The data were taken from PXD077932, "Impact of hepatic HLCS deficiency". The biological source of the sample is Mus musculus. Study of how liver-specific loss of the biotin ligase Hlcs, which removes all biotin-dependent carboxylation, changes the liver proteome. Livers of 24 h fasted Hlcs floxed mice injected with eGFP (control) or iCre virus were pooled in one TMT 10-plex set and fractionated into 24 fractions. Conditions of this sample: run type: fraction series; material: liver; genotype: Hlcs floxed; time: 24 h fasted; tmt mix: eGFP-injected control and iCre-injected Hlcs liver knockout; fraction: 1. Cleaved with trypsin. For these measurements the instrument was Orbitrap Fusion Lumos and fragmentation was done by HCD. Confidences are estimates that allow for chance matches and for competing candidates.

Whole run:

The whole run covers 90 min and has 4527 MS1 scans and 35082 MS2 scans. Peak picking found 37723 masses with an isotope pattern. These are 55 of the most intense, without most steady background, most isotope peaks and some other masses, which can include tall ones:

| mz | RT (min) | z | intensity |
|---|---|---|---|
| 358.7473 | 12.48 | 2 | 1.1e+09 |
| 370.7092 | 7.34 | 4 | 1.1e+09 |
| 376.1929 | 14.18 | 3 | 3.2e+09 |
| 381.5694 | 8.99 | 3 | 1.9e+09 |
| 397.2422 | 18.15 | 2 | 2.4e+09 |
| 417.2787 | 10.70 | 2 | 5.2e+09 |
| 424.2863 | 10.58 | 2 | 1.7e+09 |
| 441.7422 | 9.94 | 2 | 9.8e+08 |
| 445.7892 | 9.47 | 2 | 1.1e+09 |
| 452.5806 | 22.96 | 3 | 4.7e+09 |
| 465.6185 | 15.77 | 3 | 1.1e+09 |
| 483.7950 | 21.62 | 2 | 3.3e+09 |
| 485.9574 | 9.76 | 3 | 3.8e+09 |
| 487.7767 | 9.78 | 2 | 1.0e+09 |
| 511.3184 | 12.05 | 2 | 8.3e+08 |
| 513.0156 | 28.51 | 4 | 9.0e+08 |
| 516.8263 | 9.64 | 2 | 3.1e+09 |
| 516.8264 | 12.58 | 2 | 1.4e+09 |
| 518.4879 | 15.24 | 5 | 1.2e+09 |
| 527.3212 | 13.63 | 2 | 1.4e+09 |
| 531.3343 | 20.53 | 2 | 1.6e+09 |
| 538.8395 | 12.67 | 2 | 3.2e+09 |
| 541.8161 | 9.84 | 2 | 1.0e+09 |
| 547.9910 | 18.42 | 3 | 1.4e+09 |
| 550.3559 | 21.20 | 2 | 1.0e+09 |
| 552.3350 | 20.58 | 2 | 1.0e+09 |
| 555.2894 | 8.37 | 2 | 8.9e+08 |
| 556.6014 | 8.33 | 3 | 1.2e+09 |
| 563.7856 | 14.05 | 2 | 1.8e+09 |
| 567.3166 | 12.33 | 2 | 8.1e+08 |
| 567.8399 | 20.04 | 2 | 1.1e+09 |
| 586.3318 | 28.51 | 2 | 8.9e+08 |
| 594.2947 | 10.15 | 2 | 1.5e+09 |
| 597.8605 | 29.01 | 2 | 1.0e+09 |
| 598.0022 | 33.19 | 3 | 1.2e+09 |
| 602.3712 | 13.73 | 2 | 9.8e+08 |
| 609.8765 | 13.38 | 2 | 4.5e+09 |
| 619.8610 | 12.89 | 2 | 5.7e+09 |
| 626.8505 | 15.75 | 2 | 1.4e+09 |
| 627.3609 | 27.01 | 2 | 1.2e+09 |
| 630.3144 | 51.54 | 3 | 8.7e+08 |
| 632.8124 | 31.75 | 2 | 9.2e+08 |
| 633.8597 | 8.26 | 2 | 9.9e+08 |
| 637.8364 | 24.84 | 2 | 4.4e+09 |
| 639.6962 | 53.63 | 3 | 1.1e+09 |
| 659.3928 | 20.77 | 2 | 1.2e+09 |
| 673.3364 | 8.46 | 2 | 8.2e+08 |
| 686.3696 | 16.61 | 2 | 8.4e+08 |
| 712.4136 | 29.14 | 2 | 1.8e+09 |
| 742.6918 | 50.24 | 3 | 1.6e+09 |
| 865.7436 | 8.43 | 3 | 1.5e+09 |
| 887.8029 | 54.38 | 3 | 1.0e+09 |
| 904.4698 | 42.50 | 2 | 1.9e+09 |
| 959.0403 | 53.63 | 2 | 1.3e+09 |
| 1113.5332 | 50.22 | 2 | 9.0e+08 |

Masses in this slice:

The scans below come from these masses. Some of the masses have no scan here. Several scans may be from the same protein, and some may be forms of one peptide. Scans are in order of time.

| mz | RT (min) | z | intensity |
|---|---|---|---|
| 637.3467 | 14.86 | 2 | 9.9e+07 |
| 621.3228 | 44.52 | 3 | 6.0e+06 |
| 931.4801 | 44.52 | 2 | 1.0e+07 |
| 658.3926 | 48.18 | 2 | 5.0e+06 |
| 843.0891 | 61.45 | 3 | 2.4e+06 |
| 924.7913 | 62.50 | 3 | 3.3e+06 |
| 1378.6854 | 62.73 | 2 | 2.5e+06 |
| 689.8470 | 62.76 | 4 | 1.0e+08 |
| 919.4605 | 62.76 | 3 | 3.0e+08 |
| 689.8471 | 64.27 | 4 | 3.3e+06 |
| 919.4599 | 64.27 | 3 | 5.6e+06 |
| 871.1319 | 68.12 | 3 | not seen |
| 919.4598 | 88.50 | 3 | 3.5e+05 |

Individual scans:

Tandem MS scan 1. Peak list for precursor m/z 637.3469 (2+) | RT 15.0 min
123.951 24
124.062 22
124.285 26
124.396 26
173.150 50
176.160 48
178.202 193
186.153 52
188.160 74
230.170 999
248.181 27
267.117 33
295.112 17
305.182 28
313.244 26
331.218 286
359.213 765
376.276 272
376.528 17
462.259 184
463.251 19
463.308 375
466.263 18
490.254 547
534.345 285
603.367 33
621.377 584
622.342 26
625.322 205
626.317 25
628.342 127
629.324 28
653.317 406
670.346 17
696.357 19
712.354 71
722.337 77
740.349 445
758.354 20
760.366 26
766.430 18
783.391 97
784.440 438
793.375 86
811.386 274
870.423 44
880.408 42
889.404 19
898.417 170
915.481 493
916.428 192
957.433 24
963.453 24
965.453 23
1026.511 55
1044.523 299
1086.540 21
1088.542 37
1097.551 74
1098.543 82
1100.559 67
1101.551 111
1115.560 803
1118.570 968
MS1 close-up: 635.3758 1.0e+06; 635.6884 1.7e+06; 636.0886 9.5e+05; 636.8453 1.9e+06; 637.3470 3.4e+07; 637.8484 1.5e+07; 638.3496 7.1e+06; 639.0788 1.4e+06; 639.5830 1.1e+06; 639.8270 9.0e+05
Interpretation: [TMT6plex]-EMYSASK[TMT6plex] (near certain, 99%)
From: Adenosylhomocysteinase (Ahcy, P50247)
Peak assignments: 230.170 (intact tag), 267.117 (internal MY-CO), 295.112 (internal MY), 331.218 (a1), 359.213 (b1), 376.276 (y1), 462.259 (a2), 463.308 (y2), 490.254 (b2), 534.345 (y3), 603.367 (y4-H2O), 621.377 (y4), 625.322 (a3), 628.342 (parent-H2O²⁺), 653.317 (b3), 712.354 (a4), 722.337 (b4-H2O), 740.349 (b4), 766.430 (y5-H2O), 783.391 (a5), 784.440 (y5), 793.375 (b5-H2O), 811.386 (b5), 870.423 (a6), 880.408 (b6-H2O), 898.417 (b6), 915.481 (y6)

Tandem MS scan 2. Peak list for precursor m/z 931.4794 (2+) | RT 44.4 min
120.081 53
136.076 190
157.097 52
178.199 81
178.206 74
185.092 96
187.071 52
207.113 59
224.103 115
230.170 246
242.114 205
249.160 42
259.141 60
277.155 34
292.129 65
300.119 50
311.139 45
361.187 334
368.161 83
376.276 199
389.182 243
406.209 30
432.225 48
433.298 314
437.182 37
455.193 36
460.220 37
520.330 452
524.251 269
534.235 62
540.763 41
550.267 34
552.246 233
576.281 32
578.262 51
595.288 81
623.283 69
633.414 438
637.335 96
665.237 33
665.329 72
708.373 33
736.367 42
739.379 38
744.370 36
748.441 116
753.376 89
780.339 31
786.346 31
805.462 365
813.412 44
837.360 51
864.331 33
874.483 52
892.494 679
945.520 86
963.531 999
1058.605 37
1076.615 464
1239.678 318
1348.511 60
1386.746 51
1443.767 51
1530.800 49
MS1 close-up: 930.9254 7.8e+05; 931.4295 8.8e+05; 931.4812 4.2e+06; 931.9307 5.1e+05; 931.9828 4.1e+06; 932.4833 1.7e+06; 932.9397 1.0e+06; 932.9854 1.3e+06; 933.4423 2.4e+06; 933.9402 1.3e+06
Interpretation: YAPSGFYIASGDISGK[TMT6plex] (near certain, 99%)
From: WD repeat-containing protein 1 (Wdr1, O88342)
Peak assignments: 120.081 (immonium F), 136.076 (immonium Y), 157.097 (internal PS-CO), 185.092 (internal PS), 207.113 (a2), 224.103 (internal PSG-H2O), 230.170 (intact tag), 242.114 (internal PSG), 249.160 (internal YI-CO), 277.155 (internal YI), 292.129 (internal SGF), 311.139 (internal FY), 368.161 (internal GFY), 376.276 (y1), 389.182 (internal PSGF), 433.298 (y2), 455.193 (internal SGFY), 520.330 (y3), 552.246 (internal PSGFY), 595.288 (a6), 623.283 (b6), 633.414 (y4), 665.329 (internal PSGFYI), 748.441 (y5), 786.346 (b7), 805.462 (y6), 874.483 (y7-H2O), 892.494 (y7), 945.520 (y8-H2O), 963.531 (y8), 1058.605 (y9-H2O), 1076.615 (y9), 1239.678 (y10), 1386.746 (y11), 1443.767 (y12), 1530.800 (y13)

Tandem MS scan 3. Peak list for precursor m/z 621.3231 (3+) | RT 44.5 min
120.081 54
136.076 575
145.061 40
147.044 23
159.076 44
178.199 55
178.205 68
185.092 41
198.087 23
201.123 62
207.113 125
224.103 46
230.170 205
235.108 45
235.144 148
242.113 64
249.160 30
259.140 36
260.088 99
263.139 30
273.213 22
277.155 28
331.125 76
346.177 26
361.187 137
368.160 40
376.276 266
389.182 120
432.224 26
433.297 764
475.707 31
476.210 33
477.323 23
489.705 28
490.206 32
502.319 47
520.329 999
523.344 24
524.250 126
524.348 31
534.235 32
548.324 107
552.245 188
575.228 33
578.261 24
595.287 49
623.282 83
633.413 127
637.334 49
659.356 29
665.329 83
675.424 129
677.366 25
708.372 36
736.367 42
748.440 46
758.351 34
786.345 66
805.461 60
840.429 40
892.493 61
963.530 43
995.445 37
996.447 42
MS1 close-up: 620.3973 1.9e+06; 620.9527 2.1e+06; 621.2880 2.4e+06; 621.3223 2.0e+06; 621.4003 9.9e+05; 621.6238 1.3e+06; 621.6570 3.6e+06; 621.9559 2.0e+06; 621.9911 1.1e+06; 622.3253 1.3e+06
Same neutral mass as scan 2, at another charge and at about the same time. Recurring here: scan 2's y1, y2, y3, y4, y5, y6, y7 and y8.
Interpretation: YAPSGFYIASGDISGK[TMT6plex] (near certain, 99%)
From: WD repeat-containing protein 1 (Wdr1, O88342)
Peak assignments: 120.081 (immonium F), 136.076 (immonium Y), 145.061 (internal SG), 159.076 (internal AS), 185.092 (internal PS), 201.123 (internal IS), 207.113 (a2), 224.103 (internal PSG-H2O), 230.170 (intact tag), 235.108 (b2), 242.113 (internal PSG), 249.160 (internal YI-CO), 260.088 (internal SGD), 277.155 (internal YI), 331.125 (internal ASGD), 368.160 (internal GFY), 376.276 (y1), 389.182 (internal PSGF), 433.297 (y2), 476.210 (b5), 502.319 (y3-H2O), 520.329 (y3), 552.245 (internal PSGFY), 595.287 (a6), 623.282 (b6), 633.413 (y4), 665.329 (internal PSGFYI), 748.440 (y5), 758.351 (a7), 786.345 (b7), 805.461 (y6), 892.493 (y7), 963.530 (y8)

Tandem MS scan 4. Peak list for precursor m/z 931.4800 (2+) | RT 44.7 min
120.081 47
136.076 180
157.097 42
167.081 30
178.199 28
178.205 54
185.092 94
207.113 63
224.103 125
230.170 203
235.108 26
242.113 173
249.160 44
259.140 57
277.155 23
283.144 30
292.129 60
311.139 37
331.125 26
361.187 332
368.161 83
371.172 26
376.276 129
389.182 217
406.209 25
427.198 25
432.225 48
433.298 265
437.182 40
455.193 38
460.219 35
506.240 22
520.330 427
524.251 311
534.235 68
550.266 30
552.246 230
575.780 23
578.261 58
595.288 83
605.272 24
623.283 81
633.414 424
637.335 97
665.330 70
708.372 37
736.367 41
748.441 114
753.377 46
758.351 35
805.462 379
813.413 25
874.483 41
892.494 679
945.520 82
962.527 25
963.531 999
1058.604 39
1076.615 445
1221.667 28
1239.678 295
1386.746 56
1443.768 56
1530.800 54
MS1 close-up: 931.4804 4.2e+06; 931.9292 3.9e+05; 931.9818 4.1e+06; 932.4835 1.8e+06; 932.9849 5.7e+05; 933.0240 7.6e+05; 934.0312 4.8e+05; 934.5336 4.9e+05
The same precursor as scan 2 and at about the same time. Recurring here: that scan's y6, y7, y8, y9, y10, y11, y12 and y13.
Interpretation: YAPSGFYIASGDISGK[TMT6plex] (near certain, 99%)
From: WD repeat-containing protein 1 (Wdr1, O88342)
Peak assignments: 120.081 (immonium F), 136.076 (immonium Y), 157.097 (internal PS-CO), 167.081 (internal PS-H2O), 185.092 (internal PS), 207.113 (a2), 224.103 (internal PSG-H2O), 230.170 (intact tag), 235.108 (b2), 242.113 (internal PSG), 249.160 (internal YI-CO), 277.155 (internal YI), 283.144 (internal FY-CO), 292.129 (internal SGF), 311.139 (internal FY), 331.125 (internal ASGD), 368.161 (internal GFY), 376.276 (y1), 389.182 (internal PSGF), 433.298 (y2), 455.193 (internal SGFY), 520.330 (y3), 552.246 (internal PSGFY), 595.288 (a6), 605.272 (b6-H2O), 623.283 (b6), 633.414 (y4), 665.330 (internal PSGFYI), 748.441 (y5), 805.462 (y6), 874.483 (y7-H2O), 892.494 (y7), 945.520 (y8-H2O), 963.531 (y8), 1058.604 (y9-H2O), 1076.615 (y9), 1221.667 (y10-H2O), 1239.678 (y10), 1386.746 (y11), 1443.768 (y12), 1530.800 (y13)

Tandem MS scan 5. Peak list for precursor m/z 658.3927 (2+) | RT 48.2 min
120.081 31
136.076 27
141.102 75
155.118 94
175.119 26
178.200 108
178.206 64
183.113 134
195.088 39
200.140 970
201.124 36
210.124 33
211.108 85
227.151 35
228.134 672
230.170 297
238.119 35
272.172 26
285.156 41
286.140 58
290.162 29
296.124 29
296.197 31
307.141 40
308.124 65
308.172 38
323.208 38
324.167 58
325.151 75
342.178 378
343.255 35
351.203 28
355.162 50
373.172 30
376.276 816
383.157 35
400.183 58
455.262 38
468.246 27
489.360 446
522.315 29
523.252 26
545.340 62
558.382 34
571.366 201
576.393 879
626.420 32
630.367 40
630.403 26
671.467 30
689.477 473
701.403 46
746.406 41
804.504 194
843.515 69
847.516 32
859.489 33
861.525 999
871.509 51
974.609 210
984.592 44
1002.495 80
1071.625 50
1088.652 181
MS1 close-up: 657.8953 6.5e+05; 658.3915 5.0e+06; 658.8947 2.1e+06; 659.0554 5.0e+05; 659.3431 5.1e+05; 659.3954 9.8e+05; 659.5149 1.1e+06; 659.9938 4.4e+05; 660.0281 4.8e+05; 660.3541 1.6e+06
Interpretation: NINIGDISIK[TMT6plex] (near certain, 99%)
From: AP-3 complex subunit sigma-1 (Ap3s1, Q9DCR2)
Peak assignments: 183.113 (internal IS-H2O), 200.140 (a2), 201.124 (internal IS), 210.124 (b2-H2O), 211.108 (b2-NH3), 228.134 (b2), 230.170 (intact tag), 285.156 (internal NIG), 286.140 (internal IGD), 324.167 (b3-H2O), 325.151 (b3-NH3), 342.178 (b3), 373.172 (internal GDIS), 376.276 (y1), 400.183 (internal NIGD), 455.262 (b4), 489.360 (y2), 558.382 (y3-H2O), 576.393 (y3), 671.467 (y4-H2O), 689.477 (y4), 804.504 (y5), 843.515 (y6-H2O), 861.525 (y6), 974.609 (y7), 1071.625 (y8-NH3), 1088.652 (y8)

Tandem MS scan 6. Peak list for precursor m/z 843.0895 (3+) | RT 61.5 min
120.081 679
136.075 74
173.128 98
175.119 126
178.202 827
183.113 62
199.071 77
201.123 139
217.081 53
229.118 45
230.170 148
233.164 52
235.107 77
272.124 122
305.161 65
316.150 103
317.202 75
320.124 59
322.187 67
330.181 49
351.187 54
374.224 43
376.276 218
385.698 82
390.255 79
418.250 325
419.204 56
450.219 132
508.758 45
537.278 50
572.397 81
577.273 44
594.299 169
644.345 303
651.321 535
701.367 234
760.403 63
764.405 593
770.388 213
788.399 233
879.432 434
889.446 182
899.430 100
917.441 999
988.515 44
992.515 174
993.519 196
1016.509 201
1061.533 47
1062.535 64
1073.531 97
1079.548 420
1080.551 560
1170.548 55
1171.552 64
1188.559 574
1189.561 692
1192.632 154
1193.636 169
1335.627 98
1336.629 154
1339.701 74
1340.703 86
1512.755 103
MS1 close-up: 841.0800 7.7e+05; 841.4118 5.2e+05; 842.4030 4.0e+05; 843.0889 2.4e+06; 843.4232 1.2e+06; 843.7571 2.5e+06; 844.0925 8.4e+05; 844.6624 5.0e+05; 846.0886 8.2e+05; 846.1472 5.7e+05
Interpretation: [TMT6plex]-STPEGSEVGDFLSLDLGGTNFR (near certain, 99%)
From: Hexokinase-4 (Gck, P52792)
Peak assignments: 120.081 (immonium F), 173.128 (internal LS-CO), 175.119 (y1), 183.113 (internal LS-H2O), 199.071 (internal SE-H2O), 201.123 (internal LS), 217.081 (internal SE), 229.118 (internal EV), 230.170 (intact tag), 272.124 (internal VGD), 305.161 (y2-NH3), 316.150 (internal SEV), 317.202 (b1), 320.124 (internal GDF), 322.187 (y2), 390.255 (a2), 418.250 (b2), 419.204 (y3-NH3), 537.278 (y4), 577.273 (y5-NH3), 594.299 (y5), 644.345 (b4), 651.321 (y6), 701.367 (b5), 760.403 (a6), 764.405 (y7), 770.388 (b6-H2O), 788.399 (b6), 879.432 (y8), 889.446 (a7), 899.430 (b7-H2O), 917.441 (b7), 988.515 (a8), 992.515 (y9), 993.519 (y9+i), 1016.509 (b8), 1061.533 (y10-H2O), 1073.531 (b9), 1079.548 (y10), 1080.551 (y10+i), 1170.548 (b10-H2O), 1171.552 (b10-H2O+i), 1188.559 (b10), 1189.561 (b10+i), 1192.632 (y11), 1193.636 (y11+i), 1335.627 (b11), 1336.629 (b11+i), 1339.701 (y12), 1340.703 (y12+i)

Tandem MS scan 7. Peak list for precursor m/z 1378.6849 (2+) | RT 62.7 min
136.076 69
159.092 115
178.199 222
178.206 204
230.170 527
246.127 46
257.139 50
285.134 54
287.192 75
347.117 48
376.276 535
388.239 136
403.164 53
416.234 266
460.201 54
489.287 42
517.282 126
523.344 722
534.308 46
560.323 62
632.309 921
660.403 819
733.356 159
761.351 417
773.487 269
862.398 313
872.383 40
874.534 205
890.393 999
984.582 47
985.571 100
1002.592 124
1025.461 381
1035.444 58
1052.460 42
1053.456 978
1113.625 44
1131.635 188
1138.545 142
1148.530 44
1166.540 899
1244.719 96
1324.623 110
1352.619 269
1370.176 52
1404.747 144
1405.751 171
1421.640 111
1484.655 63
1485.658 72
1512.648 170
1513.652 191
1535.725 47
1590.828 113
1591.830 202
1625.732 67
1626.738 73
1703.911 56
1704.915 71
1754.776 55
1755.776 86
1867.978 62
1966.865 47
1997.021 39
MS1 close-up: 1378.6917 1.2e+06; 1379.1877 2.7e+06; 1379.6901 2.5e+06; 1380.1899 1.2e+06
Interpretation: [TMT6plex]-GETDEEYLWC[Carbamidomethyl]IEQTLHFK[TMT6plex] (near certain, 99%)
From: Adenosylhomocysteinase (Ahcy, P50247)
Peak assignments: 136.076 (immonium Y), 159.092 (immonium W), 230.170 (intact tag), 257.139 (internal HF-CO), 285.134 (internal HF), 287.192 (b1), 347.117 (internal WC[Carbamidomethyl]), 376.276 (y1), 388.239 (a2), 403.164 (internal C[Carbamidomethyl]IE), 416.234 (b2), 460.201 (internal LWC[Carbamidomethyl]), 489.287 (a3), 517.282 (b3), 523.344 (y2), 632.309 (b4), 660.403 (y3), 733.356 (a5), 761.351 (b5), 773.487 (y4), 862.398 (a6), 872.383 (b6-H2O), 874.534 (y5), 890.393 (b6), 984.582 (y6-H2O), 985.571 (y6-NH3), 1002.592 (y6), 1025.461 (a7), 1035.444 (b7-H2O), 1053.456 (b7), 1113.625 (y7-H2O), 1131.635 (y7), 1138.545 (a8), 1148.530 (b8-H2O), 1166.540 (b8), 1244.719 (y8), 1324.623 (a9), 1352.619 (b9), 1370.176 (parent-NH3²⁺), 1404.747 (y9), 1405.751 (y9+i), 1484.655 (a10), 1485.658 (a10+i), 1512.648 (b10), 1513.652 (b10+i), 1590.828 (y10), 1591.830 (y10+i), 1625.732 (b11), 1626.738 (b11+i), 1703.911 (y11), 1704.915 (y11+i), 1754.776 (b12), 1755.776 (b12+i), 1966.865 (b14-NH3)

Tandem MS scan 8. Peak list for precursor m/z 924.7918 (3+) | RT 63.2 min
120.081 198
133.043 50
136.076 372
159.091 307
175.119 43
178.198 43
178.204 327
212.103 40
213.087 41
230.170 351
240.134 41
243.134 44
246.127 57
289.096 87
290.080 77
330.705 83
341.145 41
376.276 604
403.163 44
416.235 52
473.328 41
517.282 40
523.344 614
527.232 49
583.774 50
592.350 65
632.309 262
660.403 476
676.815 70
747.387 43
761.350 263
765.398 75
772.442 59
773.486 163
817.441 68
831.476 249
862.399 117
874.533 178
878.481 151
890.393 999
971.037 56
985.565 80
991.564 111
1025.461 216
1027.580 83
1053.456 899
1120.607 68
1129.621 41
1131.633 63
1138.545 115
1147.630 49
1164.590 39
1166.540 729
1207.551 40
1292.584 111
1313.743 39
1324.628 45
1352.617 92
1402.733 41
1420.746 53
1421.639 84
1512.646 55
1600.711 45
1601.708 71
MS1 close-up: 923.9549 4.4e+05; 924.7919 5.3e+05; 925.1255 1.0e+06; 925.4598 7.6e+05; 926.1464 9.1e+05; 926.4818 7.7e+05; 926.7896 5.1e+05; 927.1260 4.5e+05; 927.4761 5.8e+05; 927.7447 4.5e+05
Interpretation: unknown

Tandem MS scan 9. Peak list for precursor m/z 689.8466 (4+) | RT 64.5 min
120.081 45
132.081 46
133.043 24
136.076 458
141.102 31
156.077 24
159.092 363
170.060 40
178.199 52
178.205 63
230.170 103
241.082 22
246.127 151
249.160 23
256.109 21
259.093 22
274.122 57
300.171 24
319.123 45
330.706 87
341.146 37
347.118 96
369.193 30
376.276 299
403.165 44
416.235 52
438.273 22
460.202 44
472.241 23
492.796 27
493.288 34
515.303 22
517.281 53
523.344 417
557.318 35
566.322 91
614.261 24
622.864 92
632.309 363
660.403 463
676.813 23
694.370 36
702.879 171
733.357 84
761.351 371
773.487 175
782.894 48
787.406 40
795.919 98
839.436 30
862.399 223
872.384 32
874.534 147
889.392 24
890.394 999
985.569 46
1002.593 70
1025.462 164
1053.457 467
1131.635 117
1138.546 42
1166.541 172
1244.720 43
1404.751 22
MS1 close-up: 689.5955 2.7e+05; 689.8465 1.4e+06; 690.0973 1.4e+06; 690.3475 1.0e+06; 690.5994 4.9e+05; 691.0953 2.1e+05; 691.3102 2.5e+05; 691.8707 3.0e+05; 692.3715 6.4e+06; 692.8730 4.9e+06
Same neutral mass as scan 7, in a different charge state, but 2 min later. The peaks in common include that scan's y2, y3, y4, y5, y6, y7, y8 and y9.
Interpretation: [TMT6plex]-GETDEEYLWC[Carbamidomethyl]IEQTLHFK[TMT6plex] (near certain, 99%)
From: Adenosylhomocysteinase (Ahcy, P50247)
Peak assignments: 120.081 (immonium F), 133.043 (immonium C(cam)), 136.076 (immonium Y), 159.092 (immonium W), 230.170 (intact tag), 241.082 (internal EE-H2O), 246.127 (internal C[Carbamidomethyl]I-CO), 259.093 (internal EE), 274.122 (internal C[Carbamidomethyl]I), 300.171 (internal LW), 319.123 (internal WC[Carbamidomethyl]-CO), 330.706 (y3²⁺), 347.118 (internal WC[Carbamidomethyl]), 376.276 (y1), 403.165 (internal C[Carbamidomethyl]IE), 416.235 (b2), 460.202 (internal LWC[Carbamidomethyl]), 472.241 (internal IEQT), 492.796 (y6-H2O²⁺), 493.288 (y6-NH3²⁺), 517.281 (b3), 523.344 (y2), 557.318 (y7-H2O²⁺), 566.322 (y7²⁺), 622.864 (y8²⁺), 632.309 (b4), 660.403 (y3), 694.370 (y9-NH3²⁺), 702.879 (y9²⁺), 733.357 (a5), 761.351 (b5), 773.487 (y4), 787.406 (y10-NH3²⁺), 795.919 (y10²⁺), 862.399 (a6), 872.384 (b6-H2O), 874.534 (y5), 890.394 (b6), 985.569 (y6-NH3), 1002.593 (y6), 1025.462 (a7), 1053.457 (b7), 1131.635 (y7), 1138.546 (a8), 1166.541 (b8), 1244.720 (y8), 1404.751 (y9)

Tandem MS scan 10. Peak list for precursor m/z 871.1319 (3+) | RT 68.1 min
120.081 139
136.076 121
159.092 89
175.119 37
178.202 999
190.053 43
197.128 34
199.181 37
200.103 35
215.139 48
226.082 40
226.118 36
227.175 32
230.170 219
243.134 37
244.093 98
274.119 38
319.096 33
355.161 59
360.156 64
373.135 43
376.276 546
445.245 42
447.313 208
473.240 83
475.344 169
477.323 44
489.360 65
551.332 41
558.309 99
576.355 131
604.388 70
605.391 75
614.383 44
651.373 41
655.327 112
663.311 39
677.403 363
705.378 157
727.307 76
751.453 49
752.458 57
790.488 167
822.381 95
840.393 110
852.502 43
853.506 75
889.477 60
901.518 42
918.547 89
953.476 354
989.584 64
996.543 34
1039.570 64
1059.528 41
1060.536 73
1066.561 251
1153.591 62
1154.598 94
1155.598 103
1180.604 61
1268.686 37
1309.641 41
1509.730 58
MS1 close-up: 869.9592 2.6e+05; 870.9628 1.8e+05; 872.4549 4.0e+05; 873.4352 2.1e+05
Interpretation: [Acetyl]-M[Oxidation]ELAHSLLLNEEALAQITEAK[TMT6plex] (near certain, 99%)
From: HEAT repeat-containing protein 5B (Heatr5b, Q8C547)
Peak assignments: 190.053 (b1), 197.128 (internal IT-H2O), 199.181 (internal LL-CO), 200.103 (internal AQ), 215.139 (internal IT), 226.082 (internal NE-H2O), 227.175 (internal LL), 230.170 (intact tag), 243.134 (internal EL), 244.093 (internal NE), 319.096 (b2), 373.135 (internal NEE), 376.276 (y1), 447.313 (y2), 576.355 (y3), 655.327 (b11²⁺), 663.311 (b6-CH4SO), 677.403 (y4), 727.307 (b6), 790.488 (y5), 822.381 (b7-H2O), 840.393 (b7), 889.477 (b8-CH4SO), 901.518 (y6-NH3), 918.547 (y6), 953.476 (b8), 989.584 (y7), 1066.561 (b9), 1180.604 (b10), 1309.641 (b11), 1509.730 (b13)

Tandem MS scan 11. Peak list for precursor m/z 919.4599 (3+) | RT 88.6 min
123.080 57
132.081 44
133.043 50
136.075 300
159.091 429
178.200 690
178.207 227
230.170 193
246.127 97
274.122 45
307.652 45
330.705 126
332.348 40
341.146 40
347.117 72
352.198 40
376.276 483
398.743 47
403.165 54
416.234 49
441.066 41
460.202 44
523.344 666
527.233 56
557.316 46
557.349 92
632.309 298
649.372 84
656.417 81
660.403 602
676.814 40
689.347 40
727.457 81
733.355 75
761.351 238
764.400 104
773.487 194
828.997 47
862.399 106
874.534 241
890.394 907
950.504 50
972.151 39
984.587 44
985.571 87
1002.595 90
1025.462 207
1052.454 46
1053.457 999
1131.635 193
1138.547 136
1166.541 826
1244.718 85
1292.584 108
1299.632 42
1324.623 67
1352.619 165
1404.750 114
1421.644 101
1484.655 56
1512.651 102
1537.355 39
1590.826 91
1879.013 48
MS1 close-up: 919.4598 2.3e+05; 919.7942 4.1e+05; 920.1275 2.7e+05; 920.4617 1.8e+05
The same neutral mass as scan 9, at another charge, but 24 min later. Shared peaks include that scan's y3, y3²⁺, y4, y5, y6, y7, y8 and y9.
Interpretation: [TMT6plex]-GETDEEYLWC[Carbamidomethyl]IEQTLHFK[TMT6plex] (near certain, 99%)
From: Adenosylhomocysteinase (Ahcy, P50247)
Peak assignments: 133.043 (immonium C(cam)), 136.075 (immonium Y), 159.091 (immonium W), 230.170 (intact tag), 246.127 (internal C[Carbamidomethyl]I-CO), 274.122 (internal C[Carbamidomethyl]I), 330.705 (y3²⁺), 347.117 (internal WC[Carbamidomethyl]), 352.198 (internal TLH), 376.276 (y1), 403.165 (internal C[Carbamidomethyl]IE), 416.234 (b2), 460.202 (internal LWC[Carbamidomethyl]), 523.344 (y2), 557.316 (y7-H2O²⁺), 632.309 (b4), 660.403 (y3), 733.355 (a5), 761.351 (b5), 773.487 (y4), 862.399 (a6), 874.534 (y5), 890.394 (b6), 984.587 (y6-H2O), 985.571 (y6-NH3), 1002.595 (y6), 1025.462 (a7), 1053.457 (b7), 1131.635 (y7), 1138.547 (a8), 1166.541 (b8), 1244.718 (y8), 1324.623 (a9), 1352.619 (b9), 1404.750 (y9), 1484.655 (a10), 1512.651 (b10), 1590.826 (y10)

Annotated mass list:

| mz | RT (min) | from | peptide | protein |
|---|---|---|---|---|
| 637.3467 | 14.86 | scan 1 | [TMT6plex]-EMYSASK[TMT6plex] | Ahcy |
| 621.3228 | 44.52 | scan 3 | YAPSGFYIASGDISGK[TMT6plex] | Wdr1 |
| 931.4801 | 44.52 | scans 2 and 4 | YAPSGFYIASGDISGK[TMT6plex] | Wdr1 |
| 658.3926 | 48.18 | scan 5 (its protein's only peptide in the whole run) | NINIGDISIK[TMT6plex] | Ap3s1 (rests on one peptide) |
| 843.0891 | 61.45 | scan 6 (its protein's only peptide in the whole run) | [TMT6plex]-STPEGSEVGDFLSLDLGGTNFR | Gck (rests on one peptide) |
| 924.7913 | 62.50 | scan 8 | unknown | - |
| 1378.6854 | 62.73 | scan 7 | [TMT6plex]-GETDEEYLWC[Carbamidomethyl]IEQTLHFK[TMT6plex] | Ahcy |
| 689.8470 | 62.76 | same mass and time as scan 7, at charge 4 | [TMT6plex]-GETDEEYLWC[Carbamidomethyl]IEQTLHFK[TMT6plex] | Ahcy |
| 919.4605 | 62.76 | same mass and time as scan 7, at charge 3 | [TMT6plex]-GETDEEYLWC[Carbamidomethyl]IEQTLHFK[TMT6plex] | Ahcy |
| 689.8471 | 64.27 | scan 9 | [TMT6plex]-GETDEEYLWC[Carbamidomethyl]IEQTLHFK[TMT6plex] | Ahcy |
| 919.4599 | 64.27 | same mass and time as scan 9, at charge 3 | [TMT6plex]-GETDEEYLWC[Carbamidomethyl]IEQTLHFK[TMT6plex] | Ahcy |
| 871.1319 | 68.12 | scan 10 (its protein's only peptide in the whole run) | [Acetyl]-M[Oxidation]ELAHSLLLNEEALAQITEAK[TMT6plex] | Heatr5b (rests on one peptide) |
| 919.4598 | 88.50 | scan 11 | [TMT6plex]-GETDEEYLWC[Carbamidomethyl]IEQTLHFK[TMT6plex] | Ahcy |

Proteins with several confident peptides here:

- Scans 1, 7, 9 and 11: 2 peptides of Adenosylhomocysteinase (Ahcy, P50247). These scans cover residues 37-43 and 104-121 of its 432 residues.